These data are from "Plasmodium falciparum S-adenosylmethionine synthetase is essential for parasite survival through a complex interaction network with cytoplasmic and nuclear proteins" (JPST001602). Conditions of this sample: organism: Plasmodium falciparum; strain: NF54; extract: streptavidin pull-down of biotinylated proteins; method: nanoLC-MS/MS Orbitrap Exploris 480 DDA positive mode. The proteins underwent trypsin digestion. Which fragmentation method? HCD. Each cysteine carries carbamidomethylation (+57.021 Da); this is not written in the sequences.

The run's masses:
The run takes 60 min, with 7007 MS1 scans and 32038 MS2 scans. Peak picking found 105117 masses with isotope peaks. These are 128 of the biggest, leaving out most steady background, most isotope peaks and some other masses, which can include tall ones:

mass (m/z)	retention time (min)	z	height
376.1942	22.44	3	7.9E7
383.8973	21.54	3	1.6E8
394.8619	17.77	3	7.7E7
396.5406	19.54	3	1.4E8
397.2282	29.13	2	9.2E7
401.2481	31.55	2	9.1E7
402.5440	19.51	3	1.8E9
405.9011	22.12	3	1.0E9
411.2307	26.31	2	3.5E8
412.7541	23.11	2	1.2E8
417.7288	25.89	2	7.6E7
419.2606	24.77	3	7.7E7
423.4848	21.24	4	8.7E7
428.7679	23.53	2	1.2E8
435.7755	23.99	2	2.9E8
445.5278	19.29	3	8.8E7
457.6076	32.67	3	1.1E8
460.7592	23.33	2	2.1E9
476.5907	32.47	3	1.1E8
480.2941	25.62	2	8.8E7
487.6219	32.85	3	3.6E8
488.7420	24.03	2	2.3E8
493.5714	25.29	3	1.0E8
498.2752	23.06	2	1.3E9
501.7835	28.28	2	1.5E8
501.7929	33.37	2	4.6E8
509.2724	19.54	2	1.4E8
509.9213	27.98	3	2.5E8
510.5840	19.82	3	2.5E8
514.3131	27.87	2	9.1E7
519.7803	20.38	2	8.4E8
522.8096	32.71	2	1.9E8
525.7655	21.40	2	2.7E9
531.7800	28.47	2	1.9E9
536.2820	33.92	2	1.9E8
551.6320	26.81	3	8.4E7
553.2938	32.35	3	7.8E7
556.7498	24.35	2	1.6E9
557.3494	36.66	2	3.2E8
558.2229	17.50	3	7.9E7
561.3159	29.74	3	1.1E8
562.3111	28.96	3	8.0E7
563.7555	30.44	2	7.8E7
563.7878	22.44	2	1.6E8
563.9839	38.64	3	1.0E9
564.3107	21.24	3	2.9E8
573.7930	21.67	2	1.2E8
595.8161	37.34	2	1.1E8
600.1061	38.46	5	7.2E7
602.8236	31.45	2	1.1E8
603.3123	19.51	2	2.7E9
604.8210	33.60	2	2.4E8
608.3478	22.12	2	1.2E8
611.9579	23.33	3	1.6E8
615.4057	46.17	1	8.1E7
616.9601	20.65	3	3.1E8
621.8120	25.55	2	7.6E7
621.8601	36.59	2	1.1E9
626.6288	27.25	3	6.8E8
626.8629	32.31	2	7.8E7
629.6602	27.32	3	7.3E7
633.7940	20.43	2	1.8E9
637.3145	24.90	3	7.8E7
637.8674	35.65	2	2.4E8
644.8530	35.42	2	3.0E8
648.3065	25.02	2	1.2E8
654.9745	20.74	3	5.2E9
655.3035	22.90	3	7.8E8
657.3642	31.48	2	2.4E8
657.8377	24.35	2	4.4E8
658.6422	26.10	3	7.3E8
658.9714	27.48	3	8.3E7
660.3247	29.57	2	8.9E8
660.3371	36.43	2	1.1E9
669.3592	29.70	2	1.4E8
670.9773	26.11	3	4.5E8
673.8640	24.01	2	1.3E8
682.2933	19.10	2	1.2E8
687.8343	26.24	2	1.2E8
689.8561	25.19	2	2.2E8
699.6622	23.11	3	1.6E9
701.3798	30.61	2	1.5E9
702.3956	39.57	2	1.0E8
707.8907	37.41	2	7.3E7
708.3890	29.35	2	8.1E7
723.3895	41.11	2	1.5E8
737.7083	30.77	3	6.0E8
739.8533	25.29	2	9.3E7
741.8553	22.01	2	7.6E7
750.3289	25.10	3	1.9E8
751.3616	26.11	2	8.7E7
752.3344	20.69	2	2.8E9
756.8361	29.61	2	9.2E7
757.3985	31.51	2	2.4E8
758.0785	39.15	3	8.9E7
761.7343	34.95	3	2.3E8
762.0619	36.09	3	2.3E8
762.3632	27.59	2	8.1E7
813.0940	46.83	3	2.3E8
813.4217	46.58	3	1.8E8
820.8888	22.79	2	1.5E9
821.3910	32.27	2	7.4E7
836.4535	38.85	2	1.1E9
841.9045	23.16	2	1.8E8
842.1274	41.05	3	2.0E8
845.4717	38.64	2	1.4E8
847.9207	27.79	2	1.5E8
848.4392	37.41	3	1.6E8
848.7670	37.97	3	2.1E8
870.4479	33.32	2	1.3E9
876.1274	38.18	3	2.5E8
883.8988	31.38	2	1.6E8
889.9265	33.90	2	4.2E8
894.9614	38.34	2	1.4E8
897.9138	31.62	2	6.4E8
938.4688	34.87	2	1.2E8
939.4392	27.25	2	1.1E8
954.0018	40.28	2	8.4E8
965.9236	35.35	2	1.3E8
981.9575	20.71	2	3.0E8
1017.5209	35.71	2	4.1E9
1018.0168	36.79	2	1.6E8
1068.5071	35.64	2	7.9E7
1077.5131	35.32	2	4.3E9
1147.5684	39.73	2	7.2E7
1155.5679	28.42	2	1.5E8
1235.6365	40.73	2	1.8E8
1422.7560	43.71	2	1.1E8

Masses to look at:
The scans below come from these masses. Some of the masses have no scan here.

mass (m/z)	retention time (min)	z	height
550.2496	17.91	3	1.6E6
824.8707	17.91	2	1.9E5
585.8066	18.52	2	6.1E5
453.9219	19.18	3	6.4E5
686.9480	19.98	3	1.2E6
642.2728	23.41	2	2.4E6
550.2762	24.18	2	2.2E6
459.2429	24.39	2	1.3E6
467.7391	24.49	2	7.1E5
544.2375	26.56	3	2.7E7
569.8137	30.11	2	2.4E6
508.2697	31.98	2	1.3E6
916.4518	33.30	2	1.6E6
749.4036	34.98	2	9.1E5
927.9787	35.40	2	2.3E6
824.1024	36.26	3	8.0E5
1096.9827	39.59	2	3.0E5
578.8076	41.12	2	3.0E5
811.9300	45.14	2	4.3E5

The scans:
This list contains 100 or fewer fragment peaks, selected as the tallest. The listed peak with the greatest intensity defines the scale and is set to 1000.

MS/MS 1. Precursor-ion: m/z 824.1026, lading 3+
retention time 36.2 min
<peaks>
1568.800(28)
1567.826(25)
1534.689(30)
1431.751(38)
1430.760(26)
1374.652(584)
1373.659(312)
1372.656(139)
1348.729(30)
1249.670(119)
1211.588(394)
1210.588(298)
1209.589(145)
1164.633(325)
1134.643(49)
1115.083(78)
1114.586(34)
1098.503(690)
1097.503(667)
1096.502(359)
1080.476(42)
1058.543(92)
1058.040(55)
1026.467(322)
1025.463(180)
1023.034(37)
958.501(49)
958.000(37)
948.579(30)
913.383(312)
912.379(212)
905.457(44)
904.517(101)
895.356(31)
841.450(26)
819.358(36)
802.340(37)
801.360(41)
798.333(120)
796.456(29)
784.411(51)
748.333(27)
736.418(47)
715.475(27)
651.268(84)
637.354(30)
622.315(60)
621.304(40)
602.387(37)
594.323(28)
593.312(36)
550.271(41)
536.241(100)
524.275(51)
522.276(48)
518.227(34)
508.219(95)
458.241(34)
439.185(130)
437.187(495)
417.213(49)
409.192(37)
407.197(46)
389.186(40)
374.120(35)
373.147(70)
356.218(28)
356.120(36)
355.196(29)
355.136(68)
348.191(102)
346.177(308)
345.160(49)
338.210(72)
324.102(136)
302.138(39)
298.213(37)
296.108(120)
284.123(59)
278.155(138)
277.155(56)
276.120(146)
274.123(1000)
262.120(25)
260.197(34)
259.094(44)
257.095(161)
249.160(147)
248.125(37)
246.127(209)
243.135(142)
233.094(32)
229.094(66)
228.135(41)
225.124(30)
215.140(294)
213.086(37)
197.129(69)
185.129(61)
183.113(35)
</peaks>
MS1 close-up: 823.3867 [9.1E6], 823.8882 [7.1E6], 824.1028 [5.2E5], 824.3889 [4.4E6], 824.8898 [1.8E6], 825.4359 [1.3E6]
Candidate: EILAESFIHNQNTEEISLAAIK
Confidence: 90%
Peaks accounted for:
215.140: a2
225.124: b2-H2O
243.135: b2
260.197: y2
338.210: b3-H2O
356.218: b3
602.387: y6
715.475: y7
784.411: y14++
958.000: y17++
958.501: y17++ isotope
1058.040: y19++
1058.543: y19++ isotope
1114.586: y20++
1115.083: y20++ isotope
1430.760: y13
1567.826: y14
Probable second peptide in the scan: LCYIALNFDEEMK (2+, m/z 823.39): b2 274.123, y2 278.155, y3 407.197, b3 437.187, y4 536.241, b4 550.271, b5 621.304, y5 651.268, y6 798.333, y7 912.379, y8 1025.463, y9 1096.502, y10 1209.589, y11 1372.656

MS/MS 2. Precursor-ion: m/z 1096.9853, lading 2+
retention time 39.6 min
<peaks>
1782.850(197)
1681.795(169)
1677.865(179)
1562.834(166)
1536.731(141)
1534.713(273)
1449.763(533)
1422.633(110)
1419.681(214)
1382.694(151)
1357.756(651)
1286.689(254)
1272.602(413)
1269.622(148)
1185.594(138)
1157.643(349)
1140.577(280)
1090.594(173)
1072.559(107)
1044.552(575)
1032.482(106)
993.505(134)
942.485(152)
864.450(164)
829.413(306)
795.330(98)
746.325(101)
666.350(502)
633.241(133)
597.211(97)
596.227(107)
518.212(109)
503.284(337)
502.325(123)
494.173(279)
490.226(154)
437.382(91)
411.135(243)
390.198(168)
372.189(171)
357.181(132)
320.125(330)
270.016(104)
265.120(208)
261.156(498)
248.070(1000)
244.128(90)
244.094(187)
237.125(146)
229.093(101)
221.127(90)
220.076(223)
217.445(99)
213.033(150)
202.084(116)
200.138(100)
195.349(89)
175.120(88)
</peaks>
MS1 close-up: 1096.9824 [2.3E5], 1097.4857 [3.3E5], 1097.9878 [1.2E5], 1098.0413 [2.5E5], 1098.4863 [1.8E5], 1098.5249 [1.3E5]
Candidate: SCYTFDFSNELYYLENK
Confidence: 99%
Peaks accounted for:
202.084: internal SN
220.076: a2
237.125: internal YT-CO
244.094: internal NE
244.128: y2-NH3
248.070: b2
261.156: y2
265.120: internal YT
357.181: internal NEL
372.189: y3-H2O
390.198: y3
411.135: b3
494.173: b4-H2O
503.284: y4
666.350: y5
829.413: y6
942.485: y7
1185.594: y9
1272.602: y10
1419.681: y11
1534.713: y12
1681.795: y13
1782.850: y14
Probable second peptide in the scan: SSNDLDIYEIGLNEELLEK (2+, m/z 1097.55): y4 502.325, y10 1157.643, y11 1286.689, y13 1562.834, y14 1677.865

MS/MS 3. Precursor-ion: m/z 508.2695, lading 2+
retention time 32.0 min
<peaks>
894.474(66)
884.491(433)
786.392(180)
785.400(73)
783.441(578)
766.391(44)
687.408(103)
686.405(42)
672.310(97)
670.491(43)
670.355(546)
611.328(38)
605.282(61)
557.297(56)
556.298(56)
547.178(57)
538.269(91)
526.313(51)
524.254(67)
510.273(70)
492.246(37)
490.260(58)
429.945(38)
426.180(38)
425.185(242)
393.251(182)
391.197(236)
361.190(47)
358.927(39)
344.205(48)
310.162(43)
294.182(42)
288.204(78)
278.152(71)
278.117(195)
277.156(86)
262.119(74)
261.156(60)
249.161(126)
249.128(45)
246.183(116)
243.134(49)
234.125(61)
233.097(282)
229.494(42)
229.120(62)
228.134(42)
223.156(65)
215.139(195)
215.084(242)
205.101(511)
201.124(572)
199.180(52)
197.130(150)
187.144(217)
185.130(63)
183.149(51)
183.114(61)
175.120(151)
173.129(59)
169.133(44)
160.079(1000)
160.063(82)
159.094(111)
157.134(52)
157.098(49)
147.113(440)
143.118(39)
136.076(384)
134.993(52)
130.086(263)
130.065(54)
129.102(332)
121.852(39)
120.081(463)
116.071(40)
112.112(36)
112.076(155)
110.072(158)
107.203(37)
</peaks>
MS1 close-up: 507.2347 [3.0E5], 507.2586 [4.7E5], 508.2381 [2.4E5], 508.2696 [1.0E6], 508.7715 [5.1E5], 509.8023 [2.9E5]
Candidate: MTLYNFVK
Confidence: 99%
Peaks accounted for:
120.081: imm F
129.102: y1-H2O
130.086: y1-NH3
136.076: imm Y
147.113: y1
205.101: a2
215.084: b2-H2O
233.097: b2
246.183: y2
361.190: internal NFV
391.197: internal LYN
393.251: y3
425.185: internal YNF
492.246: internal TLYN
524.254: internal YNFV
538.269: internal LYNF
605.282: b5-H2O
670.355: y5
783.441: y6
884.491: y7

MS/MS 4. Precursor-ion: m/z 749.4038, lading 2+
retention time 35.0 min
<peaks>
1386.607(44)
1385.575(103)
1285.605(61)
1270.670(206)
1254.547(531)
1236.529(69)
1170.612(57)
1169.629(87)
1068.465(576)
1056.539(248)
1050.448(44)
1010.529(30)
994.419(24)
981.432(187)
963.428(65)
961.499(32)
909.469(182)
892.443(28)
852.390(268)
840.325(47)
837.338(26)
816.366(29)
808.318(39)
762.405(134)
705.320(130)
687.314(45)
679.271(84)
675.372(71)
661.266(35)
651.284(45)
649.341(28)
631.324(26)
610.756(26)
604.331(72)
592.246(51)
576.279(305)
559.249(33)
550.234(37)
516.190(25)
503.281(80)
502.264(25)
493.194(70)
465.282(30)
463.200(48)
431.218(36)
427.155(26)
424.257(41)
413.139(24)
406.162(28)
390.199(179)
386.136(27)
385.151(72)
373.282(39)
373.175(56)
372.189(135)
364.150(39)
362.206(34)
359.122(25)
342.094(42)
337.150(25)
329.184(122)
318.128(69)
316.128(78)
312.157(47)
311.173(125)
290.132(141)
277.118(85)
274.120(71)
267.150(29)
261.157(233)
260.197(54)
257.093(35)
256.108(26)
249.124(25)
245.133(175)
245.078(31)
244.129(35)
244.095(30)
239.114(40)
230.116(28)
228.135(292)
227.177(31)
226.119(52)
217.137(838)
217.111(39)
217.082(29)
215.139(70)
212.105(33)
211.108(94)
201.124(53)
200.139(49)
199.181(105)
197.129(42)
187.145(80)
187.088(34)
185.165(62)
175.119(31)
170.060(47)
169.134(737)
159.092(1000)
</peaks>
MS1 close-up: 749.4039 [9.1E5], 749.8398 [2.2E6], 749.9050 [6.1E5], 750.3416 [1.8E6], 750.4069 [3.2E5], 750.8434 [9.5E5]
Candidate: VQTLFFSATLQDK
Confidence: 99%
Peaks accounted for:
200.139: a2
211.108: b2-NH3
228.135: b2
244.129: y2-H2O
311.173: b3-H2O
312.157: b3-NH3
329.184: b3
362.206: internal TLF
372.189: y3-H2O
373.175: y3-NH3
390.199: y3
424.257: b4-H2O
503.281: y4
604.331: y5
675.372: y6
762.405: y7
892.443: y8-NH3
909.469: y8
1056.539: y9
1169.629: y10
1270.670: y11
Probable second peptide in the scan: IMWSEFEWENK (2+, m/z 749.84): b2 245.133, y2 261.157, y4 576.279, y5 705.320, y6 852.390, y7 981.432, y8 1068.465, y9 1254.547

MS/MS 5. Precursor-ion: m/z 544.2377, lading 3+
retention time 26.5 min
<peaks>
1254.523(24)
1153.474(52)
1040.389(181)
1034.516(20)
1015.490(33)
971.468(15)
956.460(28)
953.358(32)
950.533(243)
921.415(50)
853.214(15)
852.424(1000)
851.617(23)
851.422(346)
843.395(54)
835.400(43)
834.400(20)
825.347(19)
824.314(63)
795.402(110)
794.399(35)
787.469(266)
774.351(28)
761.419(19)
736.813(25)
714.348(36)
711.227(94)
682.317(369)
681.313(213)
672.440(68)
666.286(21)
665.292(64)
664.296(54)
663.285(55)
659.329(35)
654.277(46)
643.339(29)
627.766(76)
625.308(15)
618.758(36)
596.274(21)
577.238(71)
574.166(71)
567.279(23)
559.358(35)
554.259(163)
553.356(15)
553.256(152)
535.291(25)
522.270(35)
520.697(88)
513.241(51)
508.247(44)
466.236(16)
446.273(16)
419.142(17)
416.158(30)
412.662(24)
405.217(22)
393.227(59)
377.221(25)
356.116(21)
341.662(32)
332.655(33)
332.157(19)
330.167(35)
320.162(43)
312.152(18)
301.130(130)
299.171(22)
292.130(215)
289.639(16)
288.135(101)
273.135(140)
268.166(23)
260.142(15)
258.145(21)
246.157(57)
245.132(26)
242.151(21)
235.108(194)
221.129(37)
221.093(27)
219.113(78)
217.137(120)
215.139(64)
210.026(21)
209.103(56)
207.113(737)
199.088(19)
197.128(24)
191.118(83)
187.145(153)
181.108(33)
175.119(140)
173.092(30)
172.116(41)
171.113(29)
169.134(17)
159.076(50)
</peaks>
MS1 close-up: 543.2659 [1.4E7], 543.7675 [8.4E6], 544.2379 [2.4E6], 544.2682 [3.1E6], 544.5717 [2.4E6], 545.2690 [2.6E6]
Candidate: no reliable match
Some peaks fit a peptide that may have been co-isolated: HYDLITGIR (2+, m/z 544.30): y1 175.119, b2 301.130, b3 416.158, y4 446.273, y5 559.358, y6 672.440, y7 787.469, y8 950.533

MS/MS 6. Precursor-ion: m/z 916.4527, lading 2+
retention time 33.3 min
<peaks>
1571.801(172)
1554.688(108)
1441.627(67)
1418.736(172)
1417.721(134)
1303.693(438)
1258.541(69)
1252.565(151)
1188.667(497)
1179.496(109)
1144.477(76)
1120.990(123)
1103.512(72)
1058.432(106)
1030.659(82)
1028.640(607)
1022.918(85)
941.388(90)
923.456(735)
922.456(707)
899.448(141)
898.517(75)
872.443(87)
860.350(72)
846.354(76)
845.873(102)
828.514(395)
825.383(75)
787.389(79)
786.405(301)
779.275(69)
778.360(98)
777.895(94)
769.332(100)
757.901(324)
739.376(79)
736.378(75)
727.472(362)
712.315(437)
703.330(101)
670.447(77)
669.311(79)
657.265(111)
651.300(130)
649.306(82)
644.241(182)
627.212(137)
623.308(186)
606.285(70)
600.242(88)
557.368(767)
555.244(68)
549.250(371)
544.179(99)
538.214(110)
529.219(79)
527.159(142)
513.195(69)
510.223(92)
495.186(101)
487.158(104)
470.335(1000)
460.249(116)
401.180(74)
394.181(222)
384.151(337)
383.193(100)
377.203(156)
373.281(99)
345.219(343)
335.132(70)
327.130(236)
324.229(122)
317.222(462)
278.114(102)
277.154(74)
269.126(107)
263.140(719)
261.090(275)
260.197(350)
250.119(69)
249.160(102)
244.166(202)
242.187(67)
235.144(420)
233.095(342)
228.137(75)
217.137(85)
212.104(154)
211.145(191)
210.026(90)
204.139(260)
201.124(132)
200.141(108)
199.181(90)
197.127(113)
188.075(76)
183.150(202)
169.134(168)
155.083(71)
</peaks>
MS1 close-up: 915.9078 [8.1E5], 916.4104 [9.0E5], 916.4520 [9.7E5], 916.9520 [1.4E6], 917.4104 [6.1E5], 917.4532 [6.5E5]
Candidate: MEGPNDCISTGISPLLK
Confidence: 99%
Peaks accounted for:
233.095: a2
242.187: y2-H2O
260.197: y2
261.090: b2
269.126: internal GPN
324.229: internal PLL
327.130: internal PND
373.281: y3
384.151: internal GPND
470.335: y4
487.158: internal PNDC
557.368: y5
600.242: internal PNDCI
627.212: b6-NH3
644.241: b6
670.447: y6
727.472: y7
757.901: y14++
777.895: y15-NH3++
786.405: y15++
828.514: y8
898.517: y9-NH3
1028.640: y10
1188.667: y11
1303.693: y12
1417.721: y13
1418.736: y13 isotope
1441.627: b14-H2O
1554.688: b15-H2O
1571.801: y15

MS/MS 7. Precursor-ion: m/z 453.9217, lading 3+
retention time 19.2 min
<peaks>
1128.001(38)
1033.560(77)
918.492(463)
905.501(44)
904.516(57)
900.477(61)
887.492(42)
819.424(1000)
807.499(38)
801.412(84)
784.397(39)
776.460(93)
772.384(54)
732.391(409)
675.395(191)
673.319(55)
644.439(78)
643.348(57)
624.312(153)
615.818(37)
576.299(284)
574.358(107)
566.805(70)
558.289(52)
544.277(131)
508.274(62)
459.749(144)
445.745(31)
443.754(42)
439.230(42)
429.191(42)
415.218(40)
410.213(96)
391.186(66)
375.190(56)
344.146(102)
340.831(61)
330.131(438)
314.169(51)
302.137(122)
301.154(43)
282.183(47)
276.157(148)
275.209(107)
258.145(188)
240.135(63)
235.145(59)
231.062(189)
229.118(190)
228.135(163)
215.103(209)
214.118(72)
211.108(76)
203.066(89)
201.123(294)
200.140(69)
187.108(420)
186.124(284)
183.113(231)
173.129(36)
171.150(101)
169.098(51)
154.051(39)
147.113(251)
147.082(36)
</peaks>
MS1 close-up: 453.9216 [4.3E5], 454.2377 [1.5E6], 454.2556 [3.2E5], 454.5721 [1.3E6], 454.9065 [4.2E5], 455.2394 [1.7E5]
Candidate: LNVEQTTGEIKK
Confidence: 99%
Peaks accounted for:
147.113: y1
200.140: a2
211.108: b2-NH3
228.135: b2
275.209: y2
443.754: y8-H2O++
508.274: y9-H2O++
566.805: y10++
574.358: y5
675.395: y6
776.460: y7
887.492: y8-NH3
904.516: y8
1033.560: y9
Probable second peptide in the scan: IDDVVSGVGKDEK (3+, m/z 454.24): b2 229.118, y2 276.157, b3 344.146, y3 391.186, y5 576.299, y7 732.391, y8 819.424, y9 918.492

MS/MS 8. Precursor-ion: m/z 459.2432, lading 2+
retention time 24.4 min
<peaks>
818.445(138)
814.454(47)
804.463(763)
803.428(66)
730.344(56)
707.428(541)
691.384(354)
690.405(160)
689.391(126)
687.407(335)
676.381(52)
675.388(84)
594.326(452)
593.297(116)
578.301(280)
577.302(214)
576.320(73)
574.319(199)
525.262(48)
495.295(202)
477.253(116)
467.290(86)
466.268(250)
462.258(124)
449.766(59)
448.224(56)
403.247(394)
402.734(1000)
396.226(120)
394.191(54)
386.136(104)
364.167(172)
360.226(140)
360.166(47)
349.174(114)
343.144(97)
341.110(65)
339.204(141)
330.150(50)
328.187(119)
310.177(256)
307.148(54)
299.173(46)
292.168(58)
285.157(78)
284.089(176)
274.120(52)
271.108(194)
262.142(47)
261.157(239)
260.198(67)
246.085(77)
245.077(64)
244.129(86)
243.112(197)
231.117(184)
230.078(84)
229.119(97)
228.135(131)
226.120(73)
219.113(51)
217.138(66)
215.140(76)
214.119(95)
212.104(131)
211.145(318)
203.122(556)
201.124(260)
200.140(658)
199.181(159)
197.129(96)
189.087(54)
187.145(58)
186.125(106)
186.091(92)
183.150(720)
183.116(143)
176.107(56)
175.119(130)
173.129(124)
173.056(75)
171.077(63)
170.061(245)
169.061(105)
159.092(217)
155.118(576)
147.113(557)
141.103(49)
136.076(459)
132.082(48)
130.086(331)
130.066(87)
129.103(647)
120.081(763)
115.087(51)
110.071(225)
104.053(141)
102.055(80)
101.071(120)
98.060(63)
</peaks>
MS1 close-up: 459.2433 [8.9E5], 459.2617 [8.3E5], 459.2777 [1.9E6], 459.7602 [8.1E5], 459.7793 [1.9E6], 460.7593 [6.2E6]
Candidate: LPNMLSDK
Confidence: 90%
Peaks accounted for:
104.053: imm M
129.103: y1-H2O
130.086: y1-NH3
147.113: y1
183.150: a2
211.145: b2
244.129: y2-H2O
262.142: y2
349.174: y3
394.191: y7-NH3++
462.258: y4
593.297: y5

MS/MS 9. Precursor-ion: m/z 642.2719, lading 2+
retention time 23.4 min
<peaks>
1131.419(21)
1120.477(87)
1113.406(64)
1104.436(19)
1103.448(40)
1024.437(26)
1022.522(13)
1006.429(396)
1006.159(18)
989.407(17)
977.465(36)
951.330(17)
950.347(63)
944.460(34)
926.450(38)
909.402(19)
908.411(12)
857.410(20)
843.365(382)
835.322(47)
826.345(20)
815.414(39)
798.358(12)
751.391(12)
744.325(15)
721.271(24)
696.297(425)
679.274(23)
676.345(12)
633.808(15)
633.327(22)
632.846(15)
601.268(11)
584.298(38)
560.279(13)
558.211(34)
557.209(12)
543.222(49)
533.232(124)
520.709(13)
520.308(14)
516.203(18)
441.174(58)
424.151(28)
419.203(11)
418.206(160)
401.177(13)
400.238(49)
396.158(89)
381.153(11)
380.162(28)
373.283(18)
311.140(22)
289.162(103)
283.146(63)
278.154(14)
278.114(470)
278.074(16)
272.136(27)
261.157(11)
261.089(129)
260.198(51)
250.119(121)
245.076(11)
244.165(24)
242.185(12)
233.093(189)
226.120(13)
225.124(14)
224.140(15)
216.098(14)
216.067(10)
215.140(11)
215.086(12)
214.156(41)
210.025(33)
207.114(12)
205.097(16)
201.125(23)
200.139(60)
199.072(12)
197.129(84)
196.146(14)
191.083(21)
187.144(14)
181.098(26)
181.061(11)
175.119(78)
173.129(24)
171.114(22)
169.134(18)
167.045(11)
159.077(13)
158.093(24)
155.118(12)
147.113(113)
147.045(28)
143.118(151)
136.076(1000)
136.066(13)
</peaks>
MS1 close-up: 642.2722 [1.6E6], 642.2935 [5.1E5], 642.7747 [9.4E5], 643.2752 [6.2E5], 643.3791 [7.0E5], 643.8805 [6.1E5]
Candidate: YNYFYDENR
Confidence: 99%
Peaks accounted for:
136.076: imm Y
158.093: y1-NH3
175.119: y1
245.076: internal DE
250.119: a2
261.089: b2-NH3
272.136: y2-NH3
278.114: b2
283.146: internal YF-CO
289.162: y2
311.140: internal YF
401.177: y3-NH3
418.206: y3
424.151: b3-NH3
441.174: b3
516.203: y4-NH3
533.232: y4
679.274: y5-NH3
696.297: y5
826.345: y6-NH3
843.365: y6
989.407: y7-NH3
1006.429: y7
1103.448: y8-NH3
1120.477: y8

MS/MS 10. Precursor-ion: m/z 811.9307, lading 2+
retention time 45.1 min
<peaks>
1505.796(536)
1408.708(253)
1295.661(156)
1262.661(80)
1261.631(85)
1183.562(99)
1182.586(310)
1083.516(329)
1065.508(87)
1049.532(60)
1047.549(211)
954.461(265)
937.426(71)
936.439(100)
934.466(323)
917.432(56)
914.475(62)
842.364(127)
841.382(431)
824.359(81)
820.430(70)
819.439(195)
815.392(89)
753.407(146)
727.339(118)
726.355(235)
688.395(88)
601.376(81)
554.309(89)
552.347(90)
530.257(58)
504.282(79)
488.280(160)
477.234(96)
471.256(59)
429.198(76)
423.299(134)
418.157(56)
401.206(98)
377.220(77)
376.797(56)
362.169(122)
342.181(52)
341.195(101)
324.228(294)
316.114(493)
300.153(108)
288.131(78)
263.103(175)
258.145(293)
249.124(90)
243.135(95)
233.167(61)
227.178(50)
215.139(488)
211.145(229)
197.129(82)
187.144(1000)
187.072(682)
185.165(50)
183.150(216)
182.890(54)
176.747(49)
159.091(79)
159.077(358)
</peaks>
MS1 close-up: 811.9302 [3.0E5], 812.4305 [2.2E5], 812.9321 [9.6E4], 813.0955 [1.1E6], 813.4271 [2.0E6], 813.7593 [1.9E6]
Candidate: TIFDVLDMSINNIK
Confidence: 99%
Peaks accounted for:
187.144: a2
197.129: b2-H2O
215.139: b2
362.169: internal FDV
471.256: y4-NH3
477.234: b4
488.280: y4
601.376: y5
688.395: y6
819.439: y7
917.432: b8-H2O
934.466: y8
1047.549: y9
1261.631: y11
1408.708: y12

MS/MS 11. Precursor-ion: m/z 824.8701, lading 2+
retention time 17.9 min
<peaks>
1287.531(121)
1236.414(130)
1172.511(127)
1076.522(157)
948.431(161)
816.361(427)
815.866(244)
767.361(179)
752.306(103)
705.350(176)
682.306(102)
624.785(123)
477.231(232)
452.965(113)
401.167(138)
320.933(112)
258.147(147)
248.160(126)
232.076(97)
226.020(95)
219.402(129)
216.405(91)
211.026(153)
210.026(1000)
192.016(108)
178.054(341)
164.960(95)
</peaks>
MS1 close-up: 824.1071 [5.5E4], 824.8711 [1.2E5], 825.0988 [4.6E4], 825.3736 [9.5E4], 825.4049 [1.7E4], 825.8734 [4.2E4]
Candidate: N[Deamidated]GLDGDKNELDDNTK
Confidence: 99%
Peaks accounted for:
248.160: y2
258.147: a3
401.167: b4
477.231: y4
624.785: y11++
682.306: y12++
705.350: y6
767.361: y14++
815.866: precursor-H2O++
816.361: precursor-NH3++
948.431: y8
1076.522: y9
1172.511: b11
1287.531: b12

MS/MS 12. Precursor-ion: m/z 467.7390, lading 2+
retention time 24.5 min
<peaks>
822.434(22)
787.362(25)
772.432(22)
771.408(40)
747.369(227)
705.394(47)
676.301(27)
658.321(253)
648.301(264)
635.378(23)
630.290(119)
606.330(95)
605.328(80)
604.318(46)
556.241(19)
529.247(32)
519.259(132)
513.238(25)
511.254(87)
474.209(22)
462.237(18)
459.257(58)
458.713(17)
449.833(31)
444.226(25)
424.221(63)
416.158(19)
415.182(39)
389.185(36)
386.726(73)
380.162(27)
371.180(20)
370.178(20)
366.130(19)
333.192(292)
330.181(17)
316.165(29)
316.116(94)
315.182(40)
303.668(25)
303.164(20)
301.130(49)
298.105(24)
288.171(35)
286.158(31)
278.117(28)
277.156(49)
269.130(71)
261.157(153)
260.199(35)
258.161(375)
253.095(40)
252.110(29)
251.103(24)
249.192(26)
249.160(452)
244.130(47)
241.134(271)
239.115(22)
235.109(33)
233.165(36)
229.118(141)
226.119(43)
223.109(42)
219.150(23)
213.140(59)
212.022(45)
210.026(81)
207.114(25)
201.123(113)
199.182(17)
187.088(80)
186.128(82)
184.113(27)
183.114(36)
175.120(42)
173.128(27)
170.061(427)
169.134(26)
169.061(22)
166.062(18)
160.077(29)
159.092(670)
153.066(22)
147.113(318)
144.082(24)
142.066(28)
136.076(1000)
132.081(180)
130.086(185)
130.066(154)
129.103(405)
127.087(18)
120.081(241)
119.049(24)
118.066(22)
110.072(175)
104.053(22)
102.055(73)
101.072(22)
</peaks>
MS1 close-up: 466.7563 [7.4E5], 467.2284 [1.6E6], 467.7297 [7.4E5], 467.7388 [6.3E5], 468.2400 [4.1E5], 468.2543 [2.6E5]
Candidate: YIFSYNK
Confidence: 99%
Peaks accounted for:
120.081: imm F
129.103: y1-H2O
130.086: y1-NH3
136.076: imm Y
147.113: y1
244.130: y2-NH3
249.160: a2
261.157: y2
277.156: b2
424.221: b3
511.254: b4
658.321: y5
771.408: y6
Probable second peptide in the scan: WVEGEWK (2+, m/z 467.23): b2 286.158, y2 333.192, y3 462.237, y4 519.259, y5 648.301, y6 747.369

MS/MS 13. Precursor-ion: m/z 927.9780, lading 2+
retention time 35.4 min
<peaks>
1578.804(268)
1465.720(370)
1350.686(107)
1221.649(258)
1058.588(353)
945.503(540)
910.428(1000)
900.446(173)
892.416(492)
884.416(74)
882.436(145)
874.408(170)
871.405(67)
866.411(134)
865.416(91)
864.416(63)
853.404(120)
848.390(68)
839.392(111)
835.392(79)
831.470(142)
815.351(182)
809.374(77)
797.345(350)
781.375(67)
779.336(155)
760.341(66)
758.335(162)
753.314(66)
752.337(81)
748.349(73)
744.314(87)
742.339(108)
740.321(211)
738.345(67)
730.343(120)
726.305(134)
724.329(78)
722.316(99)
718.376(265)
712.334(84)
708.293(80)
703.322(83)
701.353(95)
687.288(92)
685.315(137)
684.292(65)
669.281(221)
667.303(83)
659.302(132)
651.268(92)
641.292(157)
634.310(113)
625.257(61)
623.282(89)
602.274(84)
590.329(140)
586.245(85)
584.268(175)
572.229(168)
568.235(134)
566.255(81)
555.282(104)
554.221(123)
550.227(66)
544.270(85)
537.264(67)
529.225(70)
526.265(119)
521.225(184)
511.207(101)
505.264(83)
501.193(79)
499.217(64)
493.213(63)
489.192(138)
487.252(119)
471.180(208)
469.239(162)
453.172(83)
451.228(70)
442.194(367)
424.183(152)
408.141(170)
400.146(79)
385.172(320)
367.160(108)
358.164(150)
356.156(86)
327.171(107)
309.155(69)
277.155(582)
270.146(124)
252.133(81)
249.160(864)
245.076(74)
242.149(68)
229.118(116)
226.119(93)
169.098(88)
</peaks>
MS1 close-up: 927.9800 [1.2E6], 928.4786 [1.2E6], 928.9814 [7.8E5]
Candidate: YIIDEYINIQNDTIK
Confidence: 99%
Peaks accounted for:
249.160: a2
277.155: b2
358.164: internal IDE
408.141: internal DEY
487.252: b4-H2O
505.264: b4
521.225: internal IDEY
634.310: b5
701.353: y6-NH3
718.376: y6
945.503: y8
1058.588: y9
1221.649: y10
1350.686: y11
1465.720: y12
1578.804: y13

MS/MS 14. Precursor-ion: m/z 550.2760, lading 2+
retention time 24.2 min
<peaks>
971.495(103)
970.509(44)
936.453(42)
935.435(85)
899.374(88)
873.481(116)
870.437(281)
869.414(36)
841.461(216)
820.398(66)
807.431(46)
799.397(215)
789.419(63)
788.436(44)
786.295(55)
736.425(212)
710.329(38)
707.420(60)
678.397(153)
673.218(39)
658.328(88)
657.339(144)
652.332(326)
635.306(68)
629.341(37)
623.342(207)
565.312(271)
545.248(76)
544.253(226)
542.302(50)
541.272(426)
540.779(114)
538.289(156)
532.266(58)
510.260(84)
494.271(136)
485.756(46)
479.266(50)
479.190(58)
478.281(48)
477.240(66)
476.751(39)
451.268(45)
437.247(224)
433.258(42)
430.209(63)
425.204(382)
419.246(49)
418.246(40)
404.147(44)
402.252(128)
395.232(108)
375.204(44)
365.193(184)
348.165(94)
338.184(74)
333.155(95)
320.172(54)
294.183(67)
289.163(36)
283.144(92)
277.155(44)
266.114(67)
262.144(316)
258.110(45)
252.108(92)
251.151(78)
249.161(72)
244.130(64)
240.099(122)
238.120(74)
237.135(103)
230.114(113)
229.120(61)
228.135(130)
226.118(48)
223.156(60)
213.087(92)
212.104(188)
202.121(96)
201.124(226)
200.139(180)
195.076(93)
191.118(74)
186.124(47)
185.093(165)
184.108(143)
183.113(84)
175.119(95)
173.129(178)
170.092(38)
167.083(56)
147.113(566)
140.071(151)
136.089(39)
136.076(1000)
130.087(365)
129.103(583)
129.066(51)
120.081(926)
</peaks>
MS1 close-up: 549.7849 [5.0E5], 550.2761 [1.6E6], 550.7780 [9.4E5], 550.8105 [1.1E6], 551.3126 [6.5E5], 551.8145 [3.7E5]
Candidate: QTAFNIYDK
Confidence: 99%
Peaks accounted for:
120.081: imm F
129.103: y1-H2O
130.087: y1-NH3
136.076: imm Y
147.113: y1
202.121: a2
212.104: b2-H2O
213.087: b2-NH3
230.114: b2
244.130: y2-H2O
249.161: internal IY-CO
262.144: y2
277.155: internal IY
283.144: b3-H2O
333.155: internal AFN
375.204: internal FNI
425.204: y3
430.209: b4-H2O
477.240: y8-H2O++
538.289: y4
541.272: precursor-H2O++
544.253: b5-H2O
635.306: y5-NH3
652.332: y5
657.339: b6-H2O
658.328: b6-NH3
799.397: y6
820.398: b7-H2O
870.437: y7
935.435: b8-H2O
971.495: y8
Probable second peptide in the scan: INHIIDTFK (2+, m/z 550.81): b2 228.135, y2 294.183, b3 365.193, y3 395.232, b4 478.281, y4 510.260, y5 623.342, y6 736.425, y7 873.481

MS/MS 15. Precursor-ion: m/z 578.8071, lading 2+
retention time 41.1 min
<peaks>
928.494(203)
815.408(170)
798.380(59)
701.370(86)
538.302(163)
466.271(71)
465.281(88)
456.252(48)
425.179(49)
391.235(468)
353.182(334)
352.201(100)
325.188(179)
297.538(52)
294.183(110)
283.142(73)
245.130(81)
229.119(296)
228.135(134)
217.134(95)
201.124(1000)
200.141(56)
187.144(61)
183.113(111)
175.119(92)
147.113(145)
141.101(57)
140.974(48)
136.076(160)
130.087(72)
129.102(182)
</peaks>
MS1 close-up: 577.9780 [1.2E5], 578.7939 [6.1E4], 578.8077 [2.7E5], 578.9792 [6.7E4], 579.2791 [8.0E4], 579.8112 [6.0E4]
Candidate: DILNYFPFK
Confidence: 99%
Peaks accounted for:
129.102: y1-H2O
130.087: y1-NH3
136.076: imm Y
147.113: y1
200.141: internal LN-CO
201.124: a2
217.134: internal FP-CO
228.135: internal LN
229.119: b2
245.130: internal FP
294.183: y2
391.235: y3
456.252: b4
538.302: y4
701.370: y5
798.380: y6-NH3
815.408: y6
928.494: y7

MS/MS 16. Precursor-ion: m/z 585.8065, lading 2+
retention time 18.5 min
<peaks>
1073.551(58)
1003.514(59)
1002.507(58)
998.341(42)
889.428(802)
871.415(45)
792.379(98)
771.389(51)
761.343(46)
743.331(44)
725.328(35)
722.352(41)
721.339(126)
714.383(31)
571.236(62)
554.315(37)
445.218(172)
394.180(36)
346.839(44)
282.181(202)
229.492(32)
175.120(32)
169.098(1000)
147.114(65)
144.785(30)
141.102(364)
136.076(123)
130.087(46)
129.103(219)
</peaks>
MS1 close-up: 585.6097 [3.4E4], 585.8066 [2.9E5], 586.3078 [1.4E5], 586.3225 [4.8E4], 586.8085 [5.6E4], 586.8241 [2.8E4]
Candidate: not identified

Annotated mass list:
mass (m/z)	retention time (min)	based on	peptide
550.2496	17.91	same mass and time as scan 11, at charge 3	N[Deamidated]GLDGDKNELDDNTK
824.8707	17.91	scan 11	N[Deamidated]GLDGDKNELDDNTK
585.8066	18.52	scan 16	no label
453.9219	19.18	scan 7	LNVEQTTGEIKK
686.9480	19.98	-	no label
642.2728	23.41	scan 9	YNYFYDENR
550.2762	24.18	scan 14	QTAFNIYDK
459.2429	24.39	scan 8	LPNMLSDK
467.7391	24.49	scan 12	YIFSYNK
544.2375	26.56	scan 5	no label
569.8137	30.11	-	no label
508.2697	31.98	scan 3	MTLYNFVK
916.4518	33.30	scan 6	MEGPNDCISTGISPLLK
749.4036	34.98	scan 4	VQTLFFSATLQDK
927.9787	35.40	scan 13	YIIDEYINIQNDTIK
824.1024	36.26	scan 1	EILAESFIHNQNTEEISLAAIK
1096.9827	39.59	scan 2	SCYTFDFSNELYYLENK
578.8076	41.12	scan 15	DILNYFPFK
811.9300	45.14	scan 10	TIFDVLDMSINNIK